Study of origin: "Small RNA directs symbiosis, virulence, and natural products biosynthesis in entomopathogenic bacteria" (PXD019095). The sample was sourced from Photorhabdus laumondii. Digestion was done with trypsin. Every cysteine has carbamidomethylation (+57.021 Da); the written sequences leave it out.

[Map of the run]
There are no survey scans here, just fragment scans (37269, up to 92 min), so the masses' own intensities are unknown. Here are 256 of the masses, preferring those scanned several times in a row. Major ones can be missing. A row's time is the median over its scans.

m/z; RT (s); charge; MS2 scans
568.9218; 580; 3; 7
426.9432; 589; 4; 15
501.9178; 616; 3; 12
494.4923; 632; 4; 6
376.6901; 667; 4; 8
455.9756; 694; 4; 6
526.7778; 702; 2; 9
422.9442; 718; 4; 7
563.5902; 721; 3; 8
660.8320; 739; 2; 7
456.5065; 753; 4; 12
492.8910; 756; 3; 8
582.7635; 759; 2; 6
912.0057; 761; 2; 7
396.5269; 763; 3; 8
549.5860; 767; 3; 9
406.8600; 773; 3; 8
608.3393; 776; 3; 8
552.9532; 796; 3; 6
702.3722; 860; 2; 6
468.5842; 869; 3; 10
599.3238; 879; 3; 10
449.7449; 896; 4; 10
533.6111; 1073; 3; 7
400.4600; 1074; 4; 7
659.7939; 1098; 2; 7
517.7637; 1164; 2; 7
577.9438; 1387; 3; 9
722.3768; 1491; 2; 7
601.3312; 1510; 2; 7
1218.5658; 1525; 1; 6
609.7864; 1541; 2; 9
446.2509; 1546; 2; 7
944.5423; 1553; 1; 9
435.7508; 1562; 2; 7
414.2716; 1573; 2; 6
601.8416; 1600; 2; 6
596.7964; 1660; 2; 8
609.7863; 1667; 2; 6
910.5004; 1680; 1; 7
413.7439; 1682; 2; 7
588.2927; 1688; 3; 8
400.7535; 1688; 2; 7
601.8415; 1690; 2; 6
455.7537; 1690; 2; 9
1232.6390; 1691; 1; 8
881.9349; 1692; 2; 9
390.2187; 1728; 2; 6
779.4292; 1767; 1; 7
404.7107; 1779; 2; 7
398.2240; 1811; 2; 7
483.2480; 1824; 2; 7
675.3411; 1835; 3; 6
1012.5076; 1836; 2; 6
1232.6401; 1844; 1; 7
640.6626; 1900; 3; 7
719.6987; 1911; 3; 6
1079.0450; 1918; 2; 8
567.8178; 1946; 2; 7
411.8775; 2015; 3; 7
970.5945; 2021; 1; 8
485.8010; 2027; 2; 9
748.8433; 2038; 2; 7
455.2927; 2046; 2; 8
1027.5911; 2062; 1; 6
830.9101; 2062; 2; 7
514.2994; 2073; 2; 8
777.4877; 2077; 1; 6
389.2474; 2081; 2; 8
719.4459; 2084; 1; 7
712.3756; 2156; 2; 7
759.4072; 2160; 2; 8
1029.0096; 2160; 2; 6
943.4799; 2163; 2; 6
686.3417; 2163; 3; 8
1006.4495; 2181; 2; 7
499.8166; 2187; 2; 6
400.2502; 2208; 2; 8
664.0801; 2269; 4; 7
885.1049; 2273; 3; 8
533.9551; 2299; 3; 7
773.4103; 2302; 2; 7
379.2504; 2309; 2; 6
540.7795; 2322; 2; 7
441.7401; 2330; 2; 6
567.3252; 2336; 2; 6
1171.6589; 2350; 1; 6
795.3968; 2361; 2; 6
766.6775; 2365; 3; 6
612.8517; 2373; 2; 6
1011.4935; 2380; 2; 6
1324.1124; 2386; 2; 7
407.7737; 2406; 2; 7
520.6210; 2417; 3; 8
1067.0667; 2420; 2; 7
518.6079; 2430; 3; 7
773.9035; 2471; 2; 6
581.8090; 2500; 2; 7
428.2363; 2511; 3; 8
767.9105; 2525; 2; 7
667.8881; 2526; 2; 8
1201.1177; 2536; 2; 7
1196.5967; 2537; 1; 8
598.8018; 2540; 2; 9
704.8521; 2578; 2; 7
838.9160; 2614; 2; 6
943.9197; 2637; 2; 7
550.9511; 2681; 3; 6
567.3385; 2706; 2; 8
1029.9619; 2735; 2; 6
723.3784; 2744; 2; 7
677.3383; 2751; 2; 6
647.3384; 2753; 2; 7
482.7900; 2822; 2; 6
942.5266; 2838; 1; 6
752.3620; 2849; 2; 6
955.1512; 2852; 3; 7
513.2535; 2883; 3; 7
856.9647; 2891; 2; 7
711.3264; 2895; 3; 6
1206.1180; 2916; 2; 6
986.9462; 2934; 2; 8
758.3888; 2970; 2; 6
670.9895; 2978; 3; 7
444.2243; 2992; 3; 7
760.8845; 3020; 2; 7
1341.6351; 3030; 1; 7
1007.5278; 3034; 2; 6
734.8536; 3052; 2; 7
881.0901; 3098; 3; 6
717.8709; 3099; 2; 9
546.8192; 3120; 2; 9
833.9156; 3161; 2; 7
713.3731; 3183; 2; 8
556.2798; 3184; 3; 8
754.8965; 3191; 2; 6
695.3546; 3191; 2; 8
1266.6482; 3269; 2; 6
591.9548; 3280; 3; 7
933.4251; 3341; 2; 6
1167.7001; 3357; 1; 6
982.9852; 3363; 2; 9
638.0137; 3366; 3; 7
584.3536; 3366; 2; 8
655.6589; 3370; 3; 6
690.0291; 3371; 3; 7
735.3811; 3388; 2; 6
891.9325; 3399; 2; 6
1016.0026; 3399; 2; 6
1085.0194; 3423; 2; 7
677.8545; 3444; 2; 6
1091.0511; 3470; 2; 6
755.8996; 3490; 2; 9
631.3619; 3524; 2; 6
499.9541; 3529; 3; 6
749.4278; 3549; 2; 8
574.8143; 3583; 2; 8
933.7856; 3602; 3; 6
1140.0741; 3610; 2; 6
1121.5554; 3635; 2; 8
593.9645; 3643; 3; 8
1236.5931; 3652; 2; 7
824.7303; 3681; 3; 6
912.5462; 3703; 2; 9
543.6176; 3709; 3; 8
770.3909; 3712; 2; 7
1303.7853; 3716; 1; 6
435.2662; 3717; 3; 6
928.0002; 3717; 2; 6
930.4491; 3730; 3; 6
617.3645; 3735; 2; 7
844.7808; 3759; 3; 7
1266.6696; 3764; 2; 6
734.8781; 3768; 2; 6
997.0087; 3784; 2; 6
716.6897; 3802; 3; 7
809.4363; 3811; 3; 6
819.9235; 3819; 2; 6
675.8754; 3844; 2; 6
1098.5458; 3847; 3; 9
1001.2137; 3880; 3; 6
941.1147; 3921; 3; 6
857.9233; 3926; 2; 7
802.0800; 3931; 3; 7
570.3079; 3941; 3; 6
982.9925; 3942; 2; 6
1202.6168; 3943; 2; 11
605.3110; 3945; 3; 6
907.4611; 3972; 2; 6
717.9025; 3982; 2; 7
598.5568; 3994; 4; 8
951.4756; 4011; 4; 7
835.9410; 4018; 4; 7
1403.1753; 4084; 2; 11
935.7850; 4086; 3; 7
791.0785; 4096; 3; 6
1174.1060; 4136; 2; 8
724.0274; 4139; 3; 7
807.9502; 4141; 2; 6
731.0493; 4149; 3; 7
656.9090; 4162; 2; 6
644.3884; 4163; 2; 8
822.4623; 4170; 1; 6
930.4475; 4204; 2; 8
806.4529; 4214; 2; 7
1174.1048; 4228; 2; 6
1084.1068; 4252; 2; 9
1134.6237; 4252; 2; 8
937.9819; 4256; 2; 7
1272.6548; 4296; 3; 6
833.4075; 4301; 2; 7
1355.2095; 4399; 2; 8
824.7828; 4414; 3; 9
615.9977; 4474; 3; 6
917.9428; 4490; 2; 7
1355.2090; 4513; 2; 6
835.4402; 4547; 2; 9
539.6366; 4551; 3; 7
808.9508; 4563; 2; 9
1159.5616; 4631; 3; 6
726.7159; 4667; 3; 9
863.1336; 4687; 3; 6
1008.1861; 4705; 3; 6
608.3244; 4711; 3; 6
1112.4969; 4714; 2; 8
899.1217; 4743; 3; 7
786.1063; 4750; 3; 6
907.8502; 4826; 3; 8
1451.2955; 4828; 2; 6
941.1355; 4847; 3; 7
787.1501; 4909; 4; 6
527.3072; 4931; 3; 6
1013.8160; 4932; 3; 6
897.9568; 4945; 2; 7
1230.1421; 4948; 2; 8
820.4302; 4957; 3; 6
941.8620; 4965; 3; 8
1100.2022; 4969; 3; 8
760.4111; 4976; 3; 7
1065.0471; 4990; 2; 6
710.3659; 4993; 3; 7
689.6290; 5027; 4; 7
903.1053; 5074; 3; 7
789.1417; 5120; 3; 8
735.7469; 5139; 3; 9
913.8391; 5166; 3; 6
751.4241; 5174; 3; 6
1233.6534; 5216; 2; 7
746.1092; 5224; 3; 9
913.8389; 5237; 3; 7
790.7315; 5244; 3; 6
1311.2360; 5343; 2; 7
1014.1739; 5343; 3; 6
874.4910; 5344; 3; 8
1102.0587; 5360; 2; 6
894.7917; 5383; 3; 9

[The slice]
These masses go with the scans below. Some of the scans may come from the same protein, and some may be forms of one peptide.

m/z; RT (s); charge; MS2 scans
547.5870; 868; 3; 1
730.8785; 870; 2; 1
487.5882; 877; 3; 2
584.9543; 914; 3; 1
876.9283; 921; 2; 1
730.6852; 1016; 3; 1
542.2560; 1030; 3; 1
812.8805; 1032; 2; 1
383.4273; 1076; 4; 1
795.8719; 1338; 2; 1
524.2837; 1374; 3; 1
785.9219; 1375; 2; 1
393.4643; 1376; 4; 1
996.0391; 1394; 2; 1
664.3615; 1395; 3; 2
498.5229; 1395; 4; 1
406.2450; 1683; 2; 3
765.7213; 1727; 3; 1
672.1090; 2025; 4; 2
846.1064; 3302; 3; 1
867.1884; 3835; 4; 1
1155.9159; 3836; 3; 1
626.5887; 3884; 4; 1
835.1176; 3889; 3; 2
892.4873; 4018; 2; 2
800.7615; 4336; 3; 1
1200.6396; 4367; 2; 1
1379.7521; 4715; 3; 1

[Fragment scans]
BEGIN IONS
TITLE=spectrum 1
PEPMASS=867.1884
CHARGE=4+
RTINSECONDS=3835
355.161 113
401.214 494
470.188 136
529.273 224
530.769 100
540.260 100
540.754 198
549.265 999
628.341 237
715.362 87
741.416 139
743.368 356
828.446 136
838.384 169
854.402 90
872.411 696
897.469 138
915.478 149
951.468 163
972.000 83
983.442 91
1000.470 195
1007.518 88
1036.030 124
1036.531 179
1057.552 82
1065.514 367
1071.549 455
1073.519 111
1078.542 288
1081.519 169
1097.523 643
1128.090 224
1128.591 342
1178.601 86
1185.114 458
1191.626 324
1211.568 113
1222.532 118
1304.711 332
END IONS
Fragment ions: 549.27 y9(2+); 872.41 y7; 1097.52 y9; 401.21 y3; 1185.11 b22(2+); 1071.55 b20(2+); 743.37 y6; 1128.59 b21(2+)+i; 1304.71 b12; 1191.63 b11; 1078.54 b10; 628.34 y5; 529.27 y4; 1128.09 b21(2+); 540.75 y9-NH3(2+); 1000.47 y8; 1036.53 b19(2+)+i; 1081.52 y19(2+); 915.48 b9; 897.47 b9-H2O; 470.19 internal PQED; 828.45 b8; 1036.03 b19(2+); 1211.57 y10; 355.16 internal PQE; 530.77 b10-H2O(2+); 983.44 y8-NH3; 854.40 y7-H2O; 1007.52 b18(2+); 715.36 b7; 972.00 b17(2+)
Best candidate: KGEEISALSYLLPQFHEAGAINPQEDVQPER (99%)
Source protein: Ribonuclease E (rne, A0A6L9JLK5)

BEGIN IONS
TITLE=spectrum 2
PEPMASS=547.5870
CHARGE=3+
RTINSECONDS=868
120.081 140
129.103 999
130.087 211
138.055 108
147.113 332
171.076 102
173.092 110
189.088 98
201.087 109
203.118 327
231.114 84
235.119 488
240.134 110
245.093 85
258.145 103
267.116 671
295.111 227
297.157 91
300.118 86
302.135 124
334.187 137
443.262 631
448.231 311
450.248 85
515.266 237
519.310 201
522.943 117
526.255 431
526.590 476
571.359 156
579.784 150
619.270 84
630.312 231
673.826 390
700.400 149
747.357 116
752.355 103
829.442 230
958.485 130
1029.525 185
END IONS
Fragment ions: 129.10 y1-H2O; 267.12 a2; 443.26 y4; 526.59 p-CH4SO(3+)+i; 526.26 p-CH4SO(3+); 673.83 y12(2+); 147.11 y1; 515.27 y9(2+); 630.31 y11(2+); 829.44 y7; 295.11 b2; 130.09 y1-NH3; 1029.53 y9; 571.36 y5; 579.78 y10(2+); 700.40 y6; 120.08 F immonium; 958.49 y8; 302.14 internal TEA; 747.36 y13(2+); 173.09 internal EA-CO; 201.09 internal EA; 258.15 y2-NH3; 171.08 internal ST-H2O; 189.09 internal ST; 297.16 internal PAQ; 619.27 b6-CH4SO; 231.11 b2-CH4SO
Best candidate: M[Oxidation]FSTEAEEEKPAQK (99%)
Source protein: Ribonuclease E (rne, A0A6L9JLK5)

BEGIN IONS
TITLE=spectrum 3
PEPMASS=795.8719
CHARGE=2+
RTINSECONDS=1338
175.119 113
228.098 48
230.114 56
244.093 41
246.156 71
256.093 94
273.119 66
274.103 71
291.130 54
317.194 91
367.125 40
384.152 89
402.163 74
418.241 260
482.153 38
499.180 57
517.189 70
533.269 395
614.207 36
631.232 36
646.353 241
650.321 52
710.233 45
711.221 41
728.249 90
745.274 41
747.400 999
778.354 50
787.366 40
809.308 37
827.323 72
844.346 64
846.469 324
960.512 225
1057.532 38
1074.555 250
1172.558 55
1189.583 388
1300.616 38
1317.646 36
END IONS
Fragment ions: 747.40 y7; 533.27 y5; 1189.58 y11; 846.47 y8; 418.24 y4; 1074.56 y10; 646.35 y6; 960.51 y9; 175.12 y1; 256.09 b3-H2O; 317.19 y3; 728.25 b7-NH3; 384.15 b4-H2O; 402.16 b4; 827.32 b8-NH3; 274.10 b3; 246.16 y2; 517.19 b5; 844.35 b8; 499.18 b5-H2O; 230.11 internal TQ; 1172.56 y11-NH3; 650.32 y12-H2O(2+); 745.27 b7; 244.09 internal QD; 787.37 p-NH3(2+); 1057.53 y10-NH3; 1300.62 y12-NH3; 1317.65 y12; 614.21 b6-NH3; 631.23 b6
Best candidate: N[Deamidated]GTQDNNVTIDTAAR (99%)
Source protein: Ribonuclease E (rne, A0A6L9JLK5)

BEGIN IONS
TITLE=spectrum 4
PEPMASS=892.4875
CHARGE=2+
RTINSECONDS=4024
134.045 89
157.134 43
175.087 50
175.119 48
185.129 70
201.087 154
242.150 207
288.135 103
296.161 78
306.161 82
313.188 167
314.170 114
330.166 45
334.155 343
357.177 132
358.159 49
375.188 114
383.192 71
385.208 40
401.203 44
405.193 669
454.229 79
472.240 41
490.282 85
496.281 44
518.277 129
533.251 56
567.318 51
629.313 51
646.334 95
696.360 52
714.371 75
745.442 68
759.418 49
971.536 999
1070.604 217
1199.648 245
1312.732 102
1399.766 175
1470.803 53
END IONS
Fragment ions: 971.54 y9; 1199.65 y11; 1070.60 y10; 1399.77 y13; 201.09 b2; 314.17 b3; 1312.73 y12; 454.23 b5-H2O; 296.16 b3-H2O; 714.37 b7; 383.19 internal VPEG; 185.13 internal AL; 745.44 y7; 1470.80 y14; 696.36 b7-H2O; 567.32 b6-H2O; 175.12 y1; 330.17 internal SLE; 401.20 internal ASLE; 157.13 internal AL-CO; 472.24 b5; 385.21 b4
Best candidate: EALASLEVPEGMGLIVR (99%)
Source protein: Ribonuclease E (rne, A0A6L9JLK5)

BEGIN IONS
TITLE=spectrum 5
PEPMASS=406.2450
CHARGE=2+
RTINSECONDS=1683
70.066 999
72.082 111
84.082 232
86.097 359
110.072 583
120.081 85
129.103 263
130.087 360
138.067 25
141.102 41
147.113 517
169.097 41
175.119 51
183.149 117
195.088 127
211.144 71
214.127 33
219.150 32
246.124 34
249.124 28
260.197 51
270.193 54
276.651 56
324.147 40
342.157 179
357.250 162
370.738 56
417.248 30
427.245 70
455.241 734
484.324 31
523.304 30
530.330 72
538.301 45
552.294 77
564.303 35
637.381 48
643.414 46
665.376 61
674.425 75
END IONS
Fragment ions: 70.07 P immonium; 455.24 b4; 110.07 H immonium; 147.11 y1; 130.09 y1-NH3; 86.10 L/I immonium; 129.10 y1-H2O; 84.08 K-NH3 immonium; 342.16 b3; 357.25 y3; 195.09 b2; 183.15 internal LP-CO; 120.08 F immonium; 552.29 b5; 674.43 y6; 211.14 internal LP; 427.25 a4; 665.38 b6; 276.65 b5(2+); 260.20 y2; 637.38 a6; 324.15 b3-H2O
Best candidate: HGFLPIK (99%)
Source protein: Ribonuclease E (rne, A0A6L9JLK5)

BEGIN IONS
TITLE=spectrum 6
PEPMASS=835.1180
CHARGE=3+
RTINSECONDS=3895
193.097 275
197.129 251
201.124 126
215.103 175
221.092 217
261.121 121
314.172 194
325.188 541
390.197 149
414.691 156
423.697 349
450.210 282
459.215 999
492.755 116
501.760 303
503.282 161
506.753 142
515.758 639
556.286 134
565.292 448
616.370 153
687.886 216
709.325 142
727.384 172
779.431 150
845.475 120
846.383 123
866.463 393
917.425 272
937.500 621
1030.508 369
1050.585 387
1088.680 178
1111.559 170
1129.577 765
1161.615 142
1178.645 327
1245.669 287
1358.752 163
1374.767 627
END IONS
Fragment ions: 459.22 b8(2+); 1129.58 b10; 515.76 b9(2+); 1374.77 y12; 937.50 y8; 325.19 internal PVQ; 565.29 b10(2+); 866.46 y7; 1050.59 y9; 1030.51 b9; 423.70 b7(2+); 1178.65 y10; 450.21 b8-H2O(2+); 917.43 b8; 197.13 internal VP; 687.89 y12(2+); 727.38 b13(2+); 1111.56 b10-H2O; 503.28 y4; 414.69 b7-H2O(2+); 616.37 y5; 779.43 y6; 390.20 y3; 709.33 b6; 506.75 b9-H2O(2+); 1161.62 y10-NH3; 556.29 b10-H2O(2+); 846.38 b7
Best candidate: ENTHQVHAIVPVQIASYLLNEK (99%)
Source protein: Ribonuclease E (rne, A0A6L9JLK5)

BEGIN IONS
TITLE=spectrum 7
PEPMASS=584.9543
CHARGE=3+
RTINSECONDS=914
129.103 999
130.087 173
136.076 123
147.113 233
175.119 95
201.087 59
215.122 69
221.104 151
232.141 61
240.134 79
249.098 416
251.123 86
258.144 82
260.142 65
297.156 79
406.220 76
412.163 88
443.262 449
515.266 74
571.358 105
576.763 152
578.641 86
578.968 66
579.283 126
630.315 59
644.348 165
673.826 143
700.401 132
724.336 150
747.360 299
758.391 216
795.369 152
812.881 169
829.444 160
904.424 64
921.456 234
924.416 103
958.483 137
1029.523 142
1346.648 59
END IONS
Relative to scan 2, this peptide measures about 112.10 Da heavier. The peaks in common include that scan's y6, y7, y8, y9, y9(2+), y11(2+), y12(2+) and y13(2+).
Fragment ions: 129.10 y1-H2O; 443.26 y4; 747.36 y13(2+); 147.11 y1; 130.09 y1-NH3; 812.88 y14(2+); 829.44 y7; 795.37 b7; 724.34 b6; 673.83 y12(2+); 1029.52 y9; 958.48 y8; 700.40 y6; 579.28 p-NH3(3+); 571.36 y5; 924.42 b8; 258.14 y2-NH3; 297.16 internal PAQ; 406.22 y7-H2O(2+); 515.27 y9(2+); 260.14 b2; 201.09 internal EA; 630.32 y11(2+); 1346.65 y12
Best candidate: KMFSTEAEEEKPAQK (99%)
Source protein: Ribonuclease E (rne, A0A6L9JLK5)

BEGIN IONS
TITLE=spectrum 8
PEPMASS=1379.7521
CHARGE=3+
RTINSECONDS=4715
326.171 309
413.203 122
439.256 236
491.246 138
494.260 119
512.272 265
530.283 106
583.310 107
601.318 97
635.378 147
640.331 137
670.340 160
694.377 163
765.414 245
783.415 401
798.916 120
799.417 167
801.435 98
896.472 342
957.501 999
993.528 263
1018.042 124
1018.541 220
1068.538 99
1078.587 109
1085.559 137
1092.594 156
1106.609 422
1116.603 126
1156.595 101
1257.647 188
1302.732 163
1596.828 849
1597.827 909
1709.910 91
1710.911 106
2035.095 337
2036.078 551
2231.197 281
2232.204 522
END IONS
Fragment ions: 957.50 y8; 1597.83 y14+i; 1596.83 y14; 2232.20 y20+i; 326.17 internal PVE; 2231.20 y20; 512.27 b5-H2O; 439.26 internal PVEI; 1018.54 y18(2+)+i; 1257.65 y11; 799.42 y14(2+)+i; 670.34 b7-H2O; 635.38 internal PVPVEI; 491.25 y4; 640.33 internal PLETAQ; 1085.56 y9; 1018.04 y18(2+); 413.20 b4-H2O; 798.92 y14(2+); 583.31 b6-H2O; 530.28 b5; 1710.91 y15+i; 1156.60 y10; 1068.54 y9-NH3; 801.44 b8; 601.32 b6; 1709.91 y15
Best candidate: EVTTVASLPIPVVTEEQLPVPVEIPLETAQPQQLTENK (90%)
Source protein: Ribonuclease E (rne, A0A6L9JLK5)

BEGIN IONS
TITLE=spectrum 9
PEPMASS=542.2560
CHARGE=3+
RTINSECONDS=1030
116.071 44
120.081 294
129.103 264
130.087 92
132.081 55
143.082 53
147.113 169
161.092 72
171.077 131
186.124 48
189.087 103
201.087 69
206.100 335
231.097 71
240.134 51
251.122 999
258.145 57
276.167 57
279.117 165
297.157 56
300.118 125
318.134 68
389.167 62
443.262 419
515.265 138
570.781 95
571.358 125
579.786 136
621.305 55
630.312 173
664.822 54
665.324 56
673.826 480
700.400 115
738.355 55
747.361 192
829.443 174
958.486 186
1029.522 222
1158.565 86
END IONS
Compared with scan 2, the neutral mass is about 15.99 Da lighter. The peaks in common include that scan's y7, y8, y9, y9(2+), y10(2+), y11(2+), y12(2+) and y13(2+). Shifted by that mass: scan 2's b2 to 279.12.
Fragment ions: 251.12 a2; 673.83 y12(2+); 443.26 y4; 120.08 F immonium; 129.10 y1-H2O; 1029.52 y9; 747.36 y13(2+); 958.49 y8; 829.44 y7; 630.31 y11(2+); 147.11 y1; 279.12 b2; 515.27 y9(2+); 579.79 y10(2+); 171.08 internal ST-H2O; 300.12 internal STE-H2O; 571.36 y5; 700.40 y6; 189.09 internal ST; 570.78 y10-H2O(2+); 130.09 y1-NH3; 1158.57 y10; 161.09 internal ST-CO; 231.10 internal TE; 201.09 internal EA; 318.13 internal STE; 389.17 internal STEA; 258.15 y2-NH3; 665.32 y12-H2O(2+)+i; 297.16 internal PAQ; 738.36 y13-H2O(2+); 621.31 y11-H2O(2+); 664.82 y12-H2O(2+)
Best candidate: MFSTEAEEEKPAQK (99%)
Source protein: Ribonuclease E (rne, A0A6L9JLK5)

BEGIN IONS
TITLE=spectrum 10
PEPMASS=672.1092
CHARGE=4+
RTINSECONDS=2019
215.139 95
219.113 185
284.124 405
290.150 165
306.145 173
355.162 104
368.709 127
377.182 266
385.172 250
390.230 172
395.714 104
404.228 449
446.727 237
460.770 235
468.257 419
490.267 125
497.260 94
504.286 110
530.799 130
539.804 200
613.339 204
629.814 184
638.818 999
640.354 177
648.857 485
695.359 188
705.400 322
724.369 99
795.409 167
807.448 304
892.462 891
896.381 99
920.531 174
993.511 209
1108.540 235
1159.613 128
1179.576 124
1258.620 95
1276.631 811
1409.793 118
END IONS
Fragment ions: 638.82 y12(2+); 892.46 y8; 1276.63 y12; 648.86 b12(2+); 404.23 b7(2+); 468.26 y4; 284.12 internal PAD; 705.40 b13(2+); 807.45 b7; 377.18 internal SAFA; 385.17 internal PADT; 460.77 b8(2+); 1108.54 y10; 993.51 y9; 613.34 b11(2+); 539.80 b10(2+); 695.36 y13(2+); 219.11 internal AF; 629.81 y12-H2O(2+); 920.53 b8; 306.15 internal SAF; 795.41 y7; 290.15 y5-NH3(2+); 530.80 b10-H2O(2+); 368.71 b6(2+); 1179.58 y11; 1409.79 b13; 504.29 b9(2+); 355.16 internal PEQ; 395.71 b7-NH3(2+); 724.37 y6; 1258.62 y12-H2O; 497.26 y9(2+)
Best candidate: KRPEQPAISAFALPADTPAQQPSHK (99%)
Source protein: Ribonuclease E (rne, A0A6L9JLK5)

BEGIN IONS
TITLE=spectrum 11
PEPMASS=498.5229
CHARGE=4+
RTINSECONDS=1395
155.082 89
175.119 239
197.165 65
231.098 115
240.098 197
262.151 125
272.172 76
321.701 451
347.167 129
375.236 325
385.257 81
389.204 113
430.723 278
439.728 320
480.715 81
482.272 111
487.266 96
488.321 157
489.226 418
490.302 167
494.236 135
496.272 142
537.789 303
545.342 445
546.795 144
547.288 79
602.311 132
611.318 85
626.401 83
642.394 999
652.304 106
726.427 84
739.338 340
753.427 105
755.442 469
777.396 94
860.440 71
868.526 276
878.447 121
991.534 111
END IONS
Fragment ions: 642.39 y6; 321.70 y6(2+); 545.34 y5; 375.24 y3; 439.73 b8(2+); 537.79 b10-H2O(2+); 430.72 b8-H2O(2+); 175.12 y1; 488.32 y4; 546.80 b10(2+); 496.27 b9(2+); 602.31 b11-H2O(2+); 262.15 y2; 878.45 b8; 231.10 internal TE; 389.20 b7(2+); 991.53 b9; 753.43 y7-NH3; 487.27 b9-H2O(2+); 777.40 b7; 155.08 internal PG; 611.32 b11(2+); 547.29 b10(2+)+i; 860.44 b8-H2O
Best candidate: KPNHTAQTITEQPGLLSR (99%)
Source protein: Ribonuclease E (rne, A0A6L9JLK5)
Likely interfering peptide: KIEQLPLR, 2+, precursor 498.81. Ions: 385.26 y3; 626.40 y5; 755.44 y6; 868.53 y7

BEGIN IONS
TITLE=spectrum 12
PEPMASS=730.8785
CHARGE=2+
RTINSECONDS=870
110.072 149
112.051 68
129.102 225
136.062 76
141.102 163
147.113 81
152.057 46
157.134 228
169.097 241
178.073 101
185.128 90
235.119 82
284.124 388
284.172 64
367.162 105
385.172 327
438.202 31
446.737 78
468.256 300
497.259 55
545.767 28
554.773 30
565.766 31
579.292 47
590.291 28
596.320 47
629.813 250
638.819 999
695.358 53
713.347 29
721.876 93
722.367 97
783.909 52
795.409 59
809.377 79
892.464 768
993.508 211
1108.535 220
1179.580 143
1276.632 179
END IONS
Compared with scan 10, the neutral mass is about 1224.67 Da lighter. The peaks in common include that scan's y7, y8, y9(2+), y10, y11, y12, y12(2+) and y13(2+). Shifted by that mass: scan 10's b13 to 185.13 (b2 here).
Fragment ions: 638.82 y12(2+); 892.46 y8; 284.12 internal PAD; 385.17 internal PADT; 629.81 y12-H2O(2+); 169.10 internal PA; 157.13 a2; 129.10 y1-H2O; 1108.54 y10; 993.51 b10; 1276.63 y12; 141.10 internal PA-CO; 110.07 H immonium; 1179.58 y11; 722.37 p-NH3(2+); 721.88 p-H2O(2+); 185.13 b2; 147.11 y1; 446.74 y8(2+); 284.17 y2; 795.41 y7; 497.26 y9(2+); 695.36 y13(2+); 579.29 y5-NH3; 596.32 y5; 554.77 y10(2+); 590.29 y11(2+); 545.77 y10-H2O(2+)
Best candidate: ALPADTPAQQPSHK (99%)
Source protein: Ribonuclease E (rne, A0A6L9JLK5)

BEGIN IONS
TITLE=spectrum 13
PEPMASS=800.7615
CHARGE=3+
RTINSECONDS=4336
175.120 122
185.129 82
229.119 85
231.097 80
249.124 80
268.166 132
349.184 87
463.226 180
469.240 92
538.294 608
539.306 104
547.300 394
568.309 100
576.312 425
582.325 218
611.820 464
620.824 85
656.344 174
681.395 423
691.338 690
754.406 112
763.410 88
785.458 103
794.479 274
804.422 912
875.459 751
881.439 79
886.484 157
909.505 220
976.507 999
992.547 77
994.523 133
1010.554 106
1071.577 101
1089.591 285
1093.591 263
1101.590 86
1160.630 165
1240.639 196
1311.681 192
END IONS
Fragment ions: 976.51 y9; 804.42 y7; 875.46 y8; 691.34 y6; 576.31 y5; 681.40 b8; 1089.59 y10; 794.48 b9; 1093.59 b12-H2O; 909.51 b10; 582.33 b7; 1240.64 b13; 1311.68 b14; 463.23 y4; 1160.63 y11; 175.12 y1; 1010.55 b11; 1071.58 y10-H2O; 469.24 internal PSGGAV; 349.18 y3; 229.12 internal ID; 185.13 internal AL; 231.10 internal TE; 992.55 b11-H2O
Best candidate: LPSGGAVVIDTTEALTAIDINSSR (95%)
Source protein: Ribonuclease E (rne, A0A6L9JLK5)

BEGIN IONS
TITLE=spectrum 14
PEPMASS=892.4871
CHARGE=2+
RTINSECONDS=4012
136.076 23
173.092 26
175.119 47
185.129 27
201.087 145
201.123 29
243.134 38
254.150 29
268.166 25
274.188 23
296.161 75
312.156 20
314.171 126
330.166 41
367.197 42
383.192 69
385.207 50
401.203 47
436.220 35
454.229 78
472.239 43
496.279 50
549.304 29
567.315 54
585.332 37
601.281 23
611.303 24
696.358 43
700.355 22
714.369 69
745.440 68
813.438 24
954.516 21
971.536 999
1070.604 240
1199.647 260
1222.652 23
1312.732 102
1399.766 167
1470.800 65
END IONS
Same precursor as scan 4 and at about the same time. Shared peaks include that scan's y1, y7, y9, y10, y11, y12, y13 and y14.
Fragment ions: 971.54 y9; 1199.65 y11; 1070.60 y10; 1399.77 y13; 201.09 b2; 314.17 b3; 1312.73 y12; 454.23 b5-H2O; 296.16 b3-H2O; 714.37 b7; 383.19 internal VPEG; 745.44 y7; 1470.80 y14; 567.32 b6-H2O; 385.21 b4; 175.12 y1; 401.20 internal ASLE; 472.24 b5; 696.36 b7-H2O; 367.20 b4-H2O; 330.17 internal SLE; 243.13 internal LE; 201.12 internal SL; 185.13 internal AL; 173.09 a2; 813.44 b8; 274.19 y2; 954.52 y9-NH3; 312.16 internal SLE-H2O
Best candidate: EALASLEVPEGMGLIVR (99%)
Source protein: Ribonuclease E (rne, A0A6L9JLK5)

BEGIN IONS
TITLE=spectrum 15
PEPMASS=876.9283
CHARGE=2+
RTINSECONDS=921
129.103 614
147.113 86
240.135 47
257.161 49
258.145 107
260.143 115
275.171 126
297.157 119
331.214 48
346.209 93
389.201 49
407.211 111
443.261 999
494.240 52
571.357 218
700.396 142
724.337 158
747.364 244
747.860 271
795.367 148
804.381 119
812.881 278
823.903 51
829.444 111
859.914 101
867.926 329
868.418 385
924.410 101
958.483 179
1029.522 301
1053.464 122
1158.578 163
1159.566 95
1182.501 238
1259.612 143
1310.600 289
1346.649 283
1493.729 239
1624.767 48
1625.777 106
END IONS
Same neutral mass as scan 7, at another charge and at about the same time. Recurring here: scan 7's y5, y6, y7, y8, y9, y12, y13(2+) and y14(2+).
Fragment ions: 443.26 y4; 129.10 y1-H2O; 868.42 p-NH3(2+); 867.93 p-H2O(2+); 1029.52 y9; 1310.60 b11; 1346.65 y12; 812.88 y14(2+); 747.86 y13(2+)+i; 747.36 y13(2+); 1493.73 y13; 1182.50 b10; 571.36 y5; 958.48 y8; 1158.58 y10; 724.34 b6; 795.37 b7; 1259.61 y11; 700.40 y6; 275.17 y2; 1053.46 b9; 804.38 y14-NH3(2+); 297.16 internal PAQ; 260.14 b2; 407.21 b3; 829.44 y7; 258.15 y2-NH3; 924.41 b8; 1159.57 y10+i; 346.21 y3; 147.11 y1; 494.24 b4; 389.20 b3-H2O; 257.16 y2-H2O; 1624.77 y14
Best candidate: KMFSTEAEEEKPAQK (99%)
Source protein: Ribonuclease E (rne, A0A6L9JLK5)

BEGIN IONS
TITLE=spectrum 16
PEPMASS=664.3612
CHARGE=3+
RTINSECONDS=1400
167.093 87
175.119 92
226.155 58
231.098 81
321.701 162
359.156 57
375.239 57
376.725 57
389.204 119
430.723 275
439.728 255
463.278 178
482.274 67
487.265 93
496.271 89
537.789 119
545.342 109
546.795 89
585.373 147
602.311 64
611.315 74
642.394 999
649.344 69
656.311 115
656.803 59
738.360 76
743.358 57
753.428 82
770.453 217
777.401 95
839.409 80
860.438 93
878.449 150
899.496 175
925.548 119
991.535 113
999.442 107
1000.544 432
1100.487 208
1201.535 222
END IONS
The same neutral mass as scan 11, in a different charge state and at about the same time. The peaks in common include scan 11's b9(2+), b10(2+), b11(2+), y1, y3, y5, y6 and y6(2+).
Fragment ions: 642.39 y6; 1000.54 y9; 430.72 b8-H2O(2+); 439.73 b8(2+); 770.45 y7; 899.50 y8; 321.70 y6(2+); 878.45 b8; 389.20 b7(2+); 537.79 b10-H2O(2+); 991.54 b9; 545.34 y5; 777.40 b7; 860.44 b8-H2O; 487.27 b9-H2O(2+); 175.12 y1; 546.80 b10(2+); 496.27 b9(2+); 753.43 y7-NH3; 231.10 internal TE; 611.32 b11(2+); 649.34 b6; 602.31 b11-H2O(2+); 226.16 b2; 376.73 y7-H2O(2+); 359.16 internal TEQ; 375.24 y3
Best candidate: KPNHTAQTITEQPGLLSR (99%)
Source protein: Ribonuclease E (rne, A0A6L9JLK5)

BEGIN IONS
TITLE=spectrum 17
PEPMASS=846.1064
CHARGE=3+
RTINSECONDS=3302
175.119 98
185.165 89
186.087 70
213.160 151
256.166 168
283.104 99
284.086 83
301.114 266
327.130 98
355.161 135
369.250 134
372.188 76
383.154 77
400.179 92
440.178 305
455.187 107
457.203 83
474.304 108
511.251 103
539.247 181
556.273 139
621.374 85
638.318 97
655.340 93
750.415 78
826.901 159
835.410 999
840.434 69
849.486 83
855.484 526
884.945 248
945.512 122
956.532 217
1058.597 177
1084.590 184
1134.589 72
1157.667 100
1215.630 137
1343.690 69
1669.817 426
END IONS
Fragment ions: 835.41 y14(2+); 855.48 y7; 1669.82 y14; 440.18 b5-NH3; 301.11 b3; 884.95 y15(2+); 956.53 y8; 1084.59 y9; 539.25 b6-NH3; 256.17 internal VGV; 826.90 y14-NH3(2+); 213.16 internal VI; 556.27 b6; 1215.63 y10; 369.25 internal GVVI; 474.30 y4; 455.19 internal PNDQ; 283.10 b3-H2O; 327.13 internal PND; 175.12 y1; 638.32 b7-NH3; 655.34 b7; 400.18 b4; 185.17 internal VI-CO; 621.37 y5; 284.09 b3-NH3; 849.49 b9-H2O; 457.20 b5; 750.42 b8-H2O; 383.15 b4-NH3; 372.19 a4; 186.09 b2; 840.43 p-NH3(3+); 1343.69 y11
Best candidate: QGDVGVVIVPNDQMQTPHFSVLR (99%)
Source protein: Ribonuclease E (rne, A0A6L9JLK5)

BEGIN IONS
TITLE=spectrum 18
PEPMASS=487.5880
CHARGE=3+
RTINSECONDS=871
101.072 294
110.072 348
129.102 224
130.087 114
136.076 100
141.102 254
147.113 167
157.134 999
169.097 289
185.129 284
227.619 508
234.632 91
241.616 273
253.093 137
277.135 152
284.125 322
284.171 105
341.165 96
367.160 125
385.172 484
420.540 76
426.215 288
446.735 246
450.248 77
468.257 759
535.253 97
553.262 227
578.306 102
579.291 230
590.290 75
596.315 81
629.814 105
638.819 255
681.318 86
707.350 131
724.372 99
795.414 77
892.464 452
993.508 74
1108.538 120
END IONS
The same neutral mass as scan 12, at another charge and at about the same time. Shared peaks include that scan's y2, y5, y7, y8, y8(2+), y10, y11(2+) and y12(2+).
Fragment ions: 157.13 a2; 385.17 internal PADT; 892.46 y8; 110.07 H immonium; 284.13 internal PAD; 101.07 Q immonium; 169.10 internal PA; 426.22 y12(3+); 185.13 b2; 638.82 y12(2+); 141.10 internal PA-CO; 446.74 y8(2+); 579.29 y5-NH3; 553.26 internal PADTPA; 129.10 y1-H2O; 147.11 y1; 707.35 y6-NH3; 1108.54 y10; 130.09 y1-NH3; 284.17 y2; 629.81 y12-H2O(2+); 578.31 y5-H2O; 724.37 y6; 234.63 y4(2+); 596.32 y5; 450.25 y4-H2O; 795.41 y7; 590.29 y11(2+); 993.51 b10
Best candidate: ALPADTPAQQPSHK (99%)
Source protein: Ribonuclease E (rne, A0A6L9JLK5)

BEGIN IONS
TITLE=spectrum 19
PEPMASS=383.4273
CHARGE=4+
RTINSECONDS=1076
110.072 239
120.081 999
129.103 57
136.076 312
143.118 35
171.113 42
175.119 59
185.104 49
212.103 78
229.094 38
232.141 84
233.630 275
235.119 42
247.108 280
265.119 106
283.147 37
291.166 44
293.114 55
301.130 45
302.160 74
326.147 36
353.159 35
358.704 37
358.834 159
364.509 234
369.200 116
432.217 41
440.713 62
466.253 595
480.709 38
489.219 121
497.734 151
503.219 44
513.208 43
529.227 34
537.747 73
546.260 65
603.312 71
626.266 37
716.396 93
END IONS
Fragment ions: 120.08 F immonium; 466.25 y4; 136.08 Y immonium; 233.63 y4(2+); 110.07 H immonium; 364.51 y9(3+); 497.73 y8(2+); 489.22 y8-NH3(2+); 369.20 y3; 265.12 a2; 232.14 y2; 212.10 internal PN; 302.16 y5(2+); 537.75 y9-NH3(2+); 603.31 y5; 546.26 y9(2+); 440.71 y7(2+); 175.12 y1; 293.11 b2; 185.10 y3(2+); 301.13 internal YH; 235.12 internal HP; 229.09 internal NN; 626.27 internal PNNYH; 326.15 internal PNN
Best candidate: EYFPNNYHPHGR (99%)
Source protein: Ribonuclease E (rne, A0A6L9JLK5)

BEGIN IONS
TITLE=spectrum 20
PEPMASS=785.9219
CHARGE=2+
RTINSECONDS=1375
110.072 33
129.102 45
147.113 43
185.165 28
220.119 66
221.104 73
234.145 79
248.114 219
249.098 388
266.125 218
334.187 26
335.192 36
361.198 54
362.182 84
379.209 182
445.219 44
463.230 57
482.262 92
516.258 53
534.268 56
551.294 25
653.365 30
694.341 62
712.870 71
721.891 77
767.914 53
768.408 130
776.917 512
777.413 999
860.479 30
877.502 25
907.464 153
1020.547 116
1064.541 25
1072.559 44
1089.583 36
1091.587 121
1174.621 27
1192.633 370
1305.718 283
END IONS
Fragment ions: 777.41 p-NH3(2+); 776.92 p-H2O(2+); 249.10 b2-NH3; 1192.63 y11; 1305.72 y12; 248.11 b2-H2O; 266.13 b2; 379.21 b3; 907.46 y8; 1091.59 y10; 1020.55 y9; 482.26 y4; 362.18 b3-NH3; 234.15 y2; 721.89 y13(2+); 712.87 b13(2+); 694.34 y6; 463.23 b4-NH3; 534.27 b5-NH3; 516.26 internal RPDF; 129.10 y1-H2O; 1072.56 b10-NH3; 147.11 y1; 1089.58 b10; 335.19 y3; 110.07 H immonium; 860.48 b8-NH3; 653.37 y12(2+); 1174.62 y11-H2O; 877.50 b8; 551.29 b5
Best candidate: QHITALGRPDFTSK (99%)
Source protein: Ribonuclease E (rne, A0A6L9JLK5)

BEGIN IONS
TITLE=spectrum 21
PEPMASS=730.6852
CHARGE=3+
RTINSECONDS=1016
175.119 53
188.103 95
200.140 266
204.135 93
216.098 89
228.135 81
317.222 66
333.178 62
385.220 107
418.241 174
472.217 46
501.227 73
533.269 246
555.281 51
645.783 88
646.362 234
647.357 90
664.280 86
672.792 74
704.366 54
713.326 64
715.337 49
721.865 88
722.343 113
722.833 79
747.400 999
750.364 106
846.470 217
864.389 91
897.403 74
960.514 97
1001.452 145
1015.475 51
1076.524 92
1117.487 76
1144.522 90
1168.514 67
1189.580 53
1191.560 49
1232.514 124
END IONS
Relative to scan 3, the neutral mass is about 599.30 Da heavier. Recurring here: scan 3's y1, y4, y5, y7, y8, y9 and y11.
Fragment ions: 747.40 y7; 533.27 y5; 846.47 y8; 418.24 y4; 385.22 internal QQK; 960.51 y9; 188.10 a2; 216.10 b2; 664.28 b12-NH3(2+); 672.79 b12(2+); 713.33 b13-H2O(2+); 175.12 y1; 1189.58 y11; 715.34 b6; 472.22 b4
Best candidate: NTQQKN[Deamidated]GTQDNNVTIDTAAR (95%)
Source protein: Ribonuclease E (rne, A0A6L9JLK5)

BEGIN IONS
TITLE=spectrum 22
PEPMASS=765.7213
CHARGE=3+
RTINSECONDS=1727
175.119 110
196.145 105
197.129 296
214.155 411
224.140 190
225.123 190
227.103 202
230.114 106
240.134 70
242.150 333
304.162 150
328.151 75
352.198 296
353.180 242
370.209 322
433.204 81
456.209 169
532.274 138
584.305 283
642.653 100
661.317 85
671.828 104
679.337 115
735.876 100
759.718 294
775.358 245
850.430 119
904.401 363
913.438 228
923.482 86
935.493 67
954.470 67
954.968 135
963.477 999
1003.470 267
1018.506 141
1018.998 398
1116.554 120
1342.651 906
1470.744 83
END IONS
Fragment ions: 963.48 y16(2+); 1342.65 y11; 214.16 a2; 1019.00 y17-NH3(2+); 904.40 y7; 242.15 b2; 370.21 b3; 352.20 b3-H2O; 759.72 p-H2O(3+); 584.31 internal PETQK; 1003.47 y8; 775.36 y6; 353.18 b3-NH3; 227.10 internal PE; 225.12 b2-NH3; 224.14 b2-H2O; 456.21 internal QPET; 304.16 y2; 1018.51 y17-H2O(2+); 532.27 y4; 954.97 y16-NH3(2+); 1116.55 y9; 850.43 y14(2+); 679.34 b6-H2O; 175.12 y1; 230.11 internal TQ; 671.83 y11(2+); 642.65 y16(3+); 735.88 y12(2+); 661.32 y5; 1470.74 y12; 433.20 y3; 328.15 internal PET; 935.49 b8-H2O; 954.47 y16-H2O(2+)
Best candidate: QLQPETQKPEIVENEVEER (99%)
Source protein: Ribonuclease E (rne, A0A6L9JLK5)

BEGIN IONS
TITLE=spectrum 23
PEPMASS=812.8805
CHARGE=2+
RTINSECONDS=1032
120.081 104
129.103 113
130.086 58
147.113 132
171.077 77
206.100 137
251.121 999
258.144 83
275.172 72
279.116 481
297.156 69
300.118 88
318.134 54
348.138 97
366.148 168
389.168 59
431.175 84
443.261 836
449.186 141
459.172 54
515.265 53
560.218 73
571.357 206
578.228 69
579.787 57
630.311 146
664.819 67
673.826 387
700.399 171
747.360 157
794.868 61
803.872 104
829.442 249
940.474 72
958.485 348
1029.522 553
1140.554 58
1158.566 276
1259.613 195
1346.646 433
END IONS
The same neutral mass as scan 9, at another charge and at about the same time. Recurring here: that scan's y8, y9, y9(2+), y10, y10(2+), y11(2+), y12(2+) and y13(2+).
Fragment ions: 251.12 a2; 443.26 y4; 1029.52 y9; 279.12 b2; 1346.65 y12; 673.83 y12(2+); 958.49 y8; 1158.57 y10; 829.44 y7; 571.36 y5; 1259.61 y11; 700.40 y6; 366.15 b3; 747.36 y13(2+); 630.31 y11(2+); 449.19 b4-H2O; 147.11 y1; 129.10 y1-H2O; 120.08 F immonium; 803.87 p-H2O(2+); 348.14 b3-H2O; 300.12 internal STE-H2O; 431.18 internal TEAE; 258.14 y2-NH3; 275.17 y2; 940.47 y8-H2O; 578.23 b5-H2O; 297.16 internal PAQ; 664.82 y12-H2O(2+); 389.17 internal STEA; 130.09 y1-NH3; 1140.55 y10-H2O; 579.79 y10(2+); 318.13 internal STE; 459.17 internal EAEE; 515.27 y9(2+)
Best candidate: MFSTEAEEEKPAQK (99%)
Source protein: Ribonuclease E (rne, A0A6L9JLK5)

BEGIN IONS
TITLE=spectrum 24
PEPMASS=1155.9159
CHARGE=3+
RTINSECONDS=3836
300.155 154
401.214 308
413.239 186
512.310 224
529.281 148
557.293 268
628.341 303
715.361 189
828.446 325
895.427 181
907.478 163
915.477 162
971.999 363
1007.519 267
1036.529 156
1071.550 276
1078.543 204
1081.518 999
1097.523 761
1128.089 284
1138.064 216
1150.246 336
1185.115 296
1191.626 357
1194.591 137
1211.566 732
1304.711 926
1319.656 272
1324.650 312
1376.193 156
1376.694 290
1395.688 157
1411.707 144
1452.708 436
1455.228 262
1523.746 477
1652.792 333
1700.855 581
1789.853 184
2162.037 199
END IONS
Same neutral mass as scan 1, in a different charge state and at about the same time. Recurring here: scan 1's b20(2+), b21(2+), b22(2+), y3, y5, y9, y10 and y19(2+).
Fragment ions: 1081.52 y19(2+); 1304.71 b12; 1097.52 y9; 1211.57 y10; 1523.75 y14; 1452.71 y13; 972.00 b17(2+); 1191.63 b11; 1150.25 p-NH3(3+); 1652.79 y15; 828.45 b8; 1324.65 y11; 401.21 y3; 628.34 y5; 1185.12 b22(2+); 1376.69 y24(2+)+i; 1128.09 b21(2+); 1071.55 b20(2+); 1319.66 y23(2+); 557.29 b5; 1007.52 b18(2+); 1455.23 y26(2+); 1138.06 y20(2+); 1078.54 b10; 2162.04 y19; 715.36 b7; 1789.85 y16; 895.43 y16(2+); 907.48 b16(2+); 915.48 b9; 1395.69 y12; 1376.19 y24(2+); 1411.71 y25(2+)
Best candidate: KGEEISALSYLLPQFHEAGAINPQEDVQPER (99%)
Source protein: Ribonuclease E (rne, A0A6L9JLK5)
Likely interfering peptide: DIAIVVPENVAVEDVLAECKK, 2+, precursor 1156.12. Ions: 300.16 b3; 413.24 b4; 512.31 b5; 1700.86 y15

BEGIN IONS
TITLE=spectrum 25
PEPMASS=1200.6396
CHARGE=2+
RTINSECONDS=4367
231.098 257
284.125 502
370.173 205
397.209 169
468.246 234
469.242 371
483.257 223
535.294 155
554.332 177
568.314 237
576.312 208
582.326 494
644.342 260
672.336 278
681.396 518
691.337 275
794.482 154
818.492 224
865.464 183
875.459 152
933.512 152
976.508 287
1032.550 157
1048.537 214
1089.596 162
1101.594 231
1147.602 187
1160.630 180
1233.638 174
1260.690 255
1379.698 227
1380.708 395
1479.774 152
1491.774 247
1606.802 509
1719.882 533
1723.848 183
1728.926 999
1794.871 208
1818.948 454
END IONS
The same neutral mass as scan 13, at another charge. Recurring here: that scan's b8, b9, y5, y6, y8, y9, y10 and y11.
Fragment ions: 1719.88 y16; 681.40 b8; 1606.80 y15; 582.33 b7; 1818.95 y17; 469.24 internal PSGGAV; 976.51 y9; 691.34 y6; 1491.77 y14; 483.26 b6; 576.31 y5; 370.17 internal PSGGA; 1160.63 y11; 554.33 a7; 1089.60 y10; 794.48 b9; 875.46 y8
Best candidate: LPSGGAVVIDTTEALTAIDINSSR (90%)
Source protein: Ribonuclease E (rne, A0A6L9JLK5)

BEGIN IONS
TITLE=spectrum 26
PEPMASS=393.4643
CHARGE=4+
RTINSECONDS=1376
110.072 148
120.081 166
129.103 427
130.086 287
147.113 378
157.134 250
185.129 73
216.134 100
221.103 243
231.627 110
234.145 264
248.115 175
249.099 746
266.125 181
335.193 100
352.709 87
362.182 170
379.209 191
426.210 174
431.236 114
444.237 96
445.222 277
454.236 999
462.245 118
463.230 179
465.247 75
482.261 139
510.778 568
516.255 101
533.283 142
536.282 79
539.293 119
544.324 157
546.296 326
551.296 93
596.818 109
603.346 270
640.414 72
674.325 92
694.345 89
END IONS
Same neutral mass as scan 20, in a different charge state and at about the same time. Shared peaks include that scan's b2, b3, b5, y1, y2, y3, y4 and y6.
Fragment ions: 454.24 y8(2+); 249.10 b2-NH3; 510.78 y9(2+); 129.10 y1-H2O; 147.11 y1; 546.30 y10(2+); 130.09 y1-NH3; 234.15 y2; 157.13 internal AL-CO; 379.21 b3; 266.13 b2; 463.23 b4-NH3; 248.12 b2-H2O; 426.21 internal GRPD; 362.18 b3-NH3; 120.08 F immonium; 110.07 H immonium; 533.28 b5-H2O; 482.26 y4; 462.25 b4-H2O; 231.63 b4-H2O(2+); 596.82 y11(2+); 516.26 internal RPDF; 335.19 y3; 216.13 y2-H2O; 551.30 b5; 694.35 y6; 185.13 internal AL
Best candidate: QHITALGRPDFTSK (99%)
Source protein: Ribonuclease E (rne, A0A6L9JLK5)
Likely interfering peptide: HVDLATLQQR, 3+, precursor 394.22. Ions: 431.24 y3; 465.25 b4; 536.28 b5; 544.32 y4

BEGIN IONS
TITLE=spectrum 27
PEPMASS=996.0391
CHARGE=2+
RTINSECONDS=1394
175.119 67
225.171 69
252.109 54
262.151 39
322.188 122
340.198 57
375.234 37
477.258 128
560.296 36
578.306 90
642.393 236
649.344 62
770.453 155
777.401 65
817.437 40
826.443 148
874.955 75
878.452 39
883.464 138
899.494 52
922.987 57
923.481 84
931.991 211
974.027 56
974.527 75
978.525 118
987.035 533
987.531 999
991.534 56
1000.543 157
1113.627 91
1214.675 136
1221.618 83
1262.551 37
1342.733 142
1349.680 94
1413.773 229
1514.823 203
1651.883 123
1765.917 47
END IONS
Same neutral mass as scan 11, at another charge and at about the same time. Shared peaks include scan 11's b7, b8, b9, y1, y2, y3 and y6.
Fragment ions: 987.53 p-NH3(2+); 987.04 p-H2O(2+); 642.39 y6; 1413.77 y13; 931.99 y17(2+); 1514.82 y14; 1000.54 y9; 770.45 y7; 826.44 y15(2+); 1342.73 y12; 883.46 y16(2+); 1214.68 y11; 477.26 b4; 1651.88 y15; 322.19 b3-H2O; 1349.68 b12; 1113.63 y10; 578.31 b5; 923.48 y17-NH3(2+); 1221.62 b11; 874.96 y16-NH3(2+); 175.12 y1; 777.40 b7; 649.34 b6; 340.20 b3; 922.99 y17-H2O(2+); 991.53 b9; 252.11 internal NH; 899.49 y8; 1765.92 y16; 817.44 y15-H2O(2+); 878.45 b8; 262.15 y2; 375.23 y3; 560.30 b5-H2O
Best candidate: KPNHTAQTITEQPGLLSR (99%)
Source protein: Ribonuclease E (rne, A0A6L9JLK5)

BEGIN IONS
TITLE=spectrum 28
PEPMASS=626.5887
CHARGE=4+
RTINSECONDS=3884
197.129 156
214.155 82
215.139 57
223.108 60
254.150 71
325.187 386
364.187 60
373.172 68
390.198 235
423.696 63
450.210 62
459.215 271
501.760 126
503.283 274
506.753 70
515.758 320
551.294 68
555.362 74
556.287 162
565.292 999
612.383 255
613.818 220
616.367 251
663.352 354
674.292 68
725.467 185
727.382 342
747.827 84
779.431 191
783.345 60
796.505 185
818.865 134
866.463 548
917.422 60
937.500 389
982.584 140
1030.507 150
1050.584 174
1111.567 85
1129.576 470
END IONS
Same neutral mass as scan 6, in a different charge state and at about the same time. Recurring here: that scan's b13(2+), y3, y4, y5, y6, y7, y8 and y9.
Fragment ions: 565.29 b10(2+); 866.46 y7; 1129.58 b10; 937.50 y8; 325.19 internal PVQ; 663.35 b12(2+); 727.38 b13(2+); 515.76 b9(2+); 503.28 y4; 459.22 b8(2+); 616.37 y5; 390.20 y3; 613.82 b11(2+); 779.43 y6; 1050.58 y9; 556.29 b10-H2O(2+); 197.13 internal VP; 1030.51 b9; 1111.57 b10-H2O; 506.75 b9-H2O(2+); 373.17 y3-NH3; 423.70 b7(2+); 450.21 b8-H2O(2+); 917.42 b8; 364.19 internal SYL
Best candidate: ENTHQVHAIVPVQIASYLLNEK (99%)
Source protein: Ribonuclease E (rne, A0A6L9JLK5)
Likely interfering peptide: ASIWALGPLVAR, 2+, precursor 627.37. Ions: 555.36 y5; 612.38 y6; 725.47 y7; 796.51 y8; 982.58 y9

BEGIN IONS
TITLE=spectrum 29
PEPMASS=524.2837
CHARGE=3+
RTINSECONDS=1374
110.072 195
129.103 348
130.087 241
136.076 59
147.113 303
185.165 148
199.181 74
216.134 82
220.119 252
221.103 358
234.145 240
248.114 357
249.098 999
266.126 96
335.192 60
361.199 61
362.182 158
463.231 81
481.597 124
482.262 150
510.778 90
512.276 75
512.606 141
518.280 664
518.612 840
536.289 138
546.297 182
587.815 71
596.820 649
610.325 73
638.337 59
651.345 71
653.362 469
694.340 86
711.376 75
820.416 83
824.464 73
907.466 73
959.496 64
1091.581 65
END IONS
Same neutral mass as scan 20, in a different charge state and at about the same time. Shared peaks include that scan's y1, y2, y3, y4, y6, y8, y10 and y12(2+).
Fragment ions: 249.10 b2-NH3; 518.61 p-NH3(3+); 518.28 p-H2O(3+); 596.82 y11(2+); 653.36 y12(2+); 248.11 b2-H2O; 129.10 y1-H2O; 147.11 y1; 130.09 y1-NH3; 234.15 y2; 110.07 H immonium; 546.30 y10(2+); 362.18 b3-NH3; 482.26 y4; 536.29 b10-H2O(2+); 481.60 y13(3+); 266.13 b2; 510.78 y9(2+); 694.34 y6; 216.13 y2-H2O; 463.23 b4-NH3; 907.47 y8; 587.82 y11-H2O(2+); 1091.58 y10; 335.19 y3
Best candidate: QHITALGRPDFTSK (99%)
Source protein: Ribonuclease E (rne, A0A6L9JLK5)

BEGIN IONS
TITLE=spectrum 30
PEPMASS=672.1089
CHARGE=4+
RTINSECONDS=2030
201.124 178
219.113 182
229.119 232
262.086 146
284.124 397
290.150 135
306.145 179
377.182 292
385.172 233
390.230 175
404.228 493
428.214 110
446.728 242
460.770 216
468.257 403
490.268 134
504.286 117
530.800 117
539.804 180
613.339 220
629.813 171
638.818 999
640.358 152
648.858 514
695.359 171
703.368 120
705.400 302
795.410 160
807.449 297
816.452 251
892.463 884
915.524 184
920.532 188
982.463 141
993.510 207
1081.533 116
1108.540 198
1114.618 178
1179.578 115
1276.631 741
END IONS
The same precursor as scan 10 and at about the same time. The peaks in common include that scan's y7, y8, y9, y10, y11, y12, y12(2+) and y13(2+).
Fragment ions: 638.82 y12(2+); 892.46 y8; 1276.63 y12; 648.86 b12(2+); 404.23 b7(2+); 468.26 y4; 284.12 internal PAD; 705.40 b13(2+); 807.45 b7; 377.18 internal SAFA; 385.17 internal PADT; 613.34 b11(2+); 460.77 b8(2+); 993.51 y9; 1108.54 y10; 920.53 b8; 219.11 internal AF; 539.80 b10(2+); 306.15 internal SAF; 201.12 internal IS; 629.81 y12-H2O(2+); 695.36 y13(2+); 795.41 y7; 290.15 y5-NH3(2+); 504.29 b9(2+); 530.80 b10-H2O(2+); 1179.58 y11
Best candidate: KRPEQPAISAFALPADTPAQQPSHK (99%)
Source protein: Ribonuclease E (rne, A0A6L9JLK5)

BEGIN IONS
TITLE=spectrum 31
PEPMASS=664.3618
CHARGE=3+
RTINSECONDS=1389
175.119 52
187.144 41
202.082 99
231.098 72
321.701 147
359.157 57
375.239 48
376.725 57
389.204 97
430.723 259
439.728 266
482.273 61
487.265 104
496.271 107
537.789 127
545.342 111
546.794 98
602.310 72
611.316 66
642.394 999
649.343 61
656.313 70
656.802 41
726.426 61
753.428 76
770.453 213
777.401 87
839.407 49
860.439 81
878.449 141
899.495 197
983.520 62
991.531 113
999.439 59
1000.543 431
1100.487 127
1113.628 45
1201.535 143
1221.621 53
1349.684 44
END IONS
Same neutral mass as scan 27, in a different charge state and at about the same time. Recurring here: scan 27's b12, y1, y3, y6, y7, y8, y9 and y10.
Fragment ions: 642.39 y6; 1000.54 y9; 439.73 b8(2+); 430.72 b8-H2O(2+); 770.45 y7; 899.50 y8; 321.70 y6(2+); 878.45 b8; 537.79 b10-H2O(2+); 991.53 b9; 545.34 y5; 496.27 b9(2+); 487.27 b9-H2O(2+); 546.79 b10(2+); 389.20 b7(2+); 777.40 b7; 860.44 b8-H2O; 753.43 y7-NH3; 231.10 internal TE; 602.31 b11-H2O(2+); 611.32 b11(2+); 983.52 y9-NH3; 649.34 b6; 359.16 internal TEQ; 376.73 y7-H2O(2+); 1221.62 b11; 175.12 y1; 375.24 y3; 1113.63 y10; 1349.68 b12
Best candidate: KPNHTAQTITEQPGLLSR (99%)
Source protein: Ribonuclease E (rne, A0A6L9JLK5)

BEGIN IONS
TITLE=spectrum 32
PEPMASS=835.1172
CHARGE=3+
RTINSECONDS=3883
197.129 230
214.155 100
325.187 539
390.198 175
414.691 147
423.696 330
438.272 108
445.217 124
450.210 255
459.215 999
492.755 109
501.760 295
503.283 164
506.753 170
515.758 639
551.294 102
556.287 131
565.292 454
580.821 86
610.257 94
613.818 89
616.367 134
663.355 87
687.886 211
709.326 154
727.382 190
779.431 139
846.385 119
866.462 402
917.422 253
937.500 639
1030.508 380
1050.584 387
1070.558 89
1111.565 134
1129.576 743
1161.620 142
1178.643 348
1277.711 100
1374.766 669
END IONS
Same precursor as scan 6 and at about the same time. Shared peaks include that scan's y5, y6, y7, y8, y9, y10, y12 and y12(2+).
Fragment ions: 459.22 b8(2+); 1129.58 b10; 1374.77 y12; 515.76 b9(2+); 937.50 y8; 325.19 internal PVQ; 565.29 b10(2+); 866.46 y7; 1050.58 y9; 1030.51 b9; 1178.64 y10; 423.70 b7(2+); 450.21 b8-H2O(2+); 917.42 b8; 197.13 internal VP; 687.89 y12(2+); 727.38 b13(2+); 390.20 y3; 506.75 b9-H2O(2+); 503.28 y4; 709.33 b6; 414.69 b7-H2O(2+); 1161.62 y10-NH3; 779.43 y6; 616.37 y5; 1111.57 b10-H2O; 556.29 b10-H2O(2+); 846.39 b7; 438.27 internal PVQI; 1277.71 y11; 610.26 b5; 613.82 b11(2+); 663.36 b12(2+); 580.82 y10-H2O(2+)
Best candidate: ENTHQVHAIVPVQIASYLLNEK (99%)
Source protein: Ribonuclease E (rne, A0A6L9JLK5)

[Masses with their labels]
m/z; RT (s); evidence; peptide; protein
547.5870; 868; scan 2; M[Oxidation]FSTEAEEEKPAQK; rne
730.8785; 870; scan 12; ALPADTPAQQPSHK; rne
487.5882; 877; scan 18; ALPADTPAQQPSHK; rne
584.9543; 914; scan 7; KMFSTEAEEEKPAQK; rne
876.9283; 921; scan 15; KMFSTEAEEEKPAQK; rne
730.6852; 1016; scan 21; NTQQKN[Deamidated]GTQDNNVTIDTAAR; rne
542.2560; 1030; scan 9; MFSTEAEEEKPAQK; rne
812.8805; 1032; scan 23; MFSTEAEEEKPAQK; rne
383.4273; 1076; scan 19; EYFPNNYHPHGR; rne
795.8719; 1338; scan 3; N[Deamidated]GTQDNNVTIDTAAR; rne
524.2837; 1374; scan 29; QHITALGRPDFTSK; rne
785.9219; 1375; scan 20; QHITALGRPDFTSK; rne
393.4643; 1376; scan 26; QHITALGRPDFTSK; rne
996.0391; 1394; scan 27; KPNHTAQTITEQPGLLSR; rne
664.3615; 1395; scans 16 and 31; KPNHTAQTITEQPGLLSR; rne
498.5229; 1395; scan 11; KPNHTAQTITEQPGLLSR; rne
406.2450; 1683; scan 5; HGFLPIK; rne
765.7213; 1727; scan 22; QLQPETQKPEIVENEVEER; rne
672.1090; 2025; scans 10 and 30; KRPEQPAISAFALPADTPAQQPSHK; rne
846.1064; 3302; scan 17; QGDVGVVIVPNDQMQTPHFSVLR; rne
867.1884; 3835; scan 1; KGEEISALSYLLPQFHEAGAINPQEDVQPER; rne
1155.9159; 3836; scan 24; KGEEISALSYLLPQFHEAGAINPQEDVQPER; rne
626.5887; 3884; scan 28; ENTHQVHAIVPVQIASYLLNEK; rne
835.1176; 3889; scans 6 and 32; ENTHQVHAIVPVQIASYLLNEK; rne
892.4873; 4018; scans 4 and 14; EALASLEVPEGMGLIVR; rne
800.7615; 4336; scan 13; LPSGGAVVIDTTEALTAIDINSSR; rne
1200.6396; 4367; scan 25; LPSGGAVVIDTTEALTAIDINSSR; rne
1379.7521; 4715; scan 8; EVTTVASLPIPVVTEEQLPVPVEIPLETAQPQQLTENK; rne

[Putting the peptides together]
- Scans 1, 2, 3, 4, 5, 6, 7, 8, 9, 10, 11, 12, 13, 14, 15, 16, 17, 18, 19, 20, 21, 22, 23, 24, 25, 26, 27, 28, 29, 30, 31 and 32: 17 peptides of Ribonuclease E (rne, A0A6L9JLK5). These scans cover residues 65-71, 76-87, 153-169, 242-255, 285-308, 434-455, 466-488, 491-546, 551-568, 575-589, 640-659, 683-701 and 725-762 of its 1034 residues.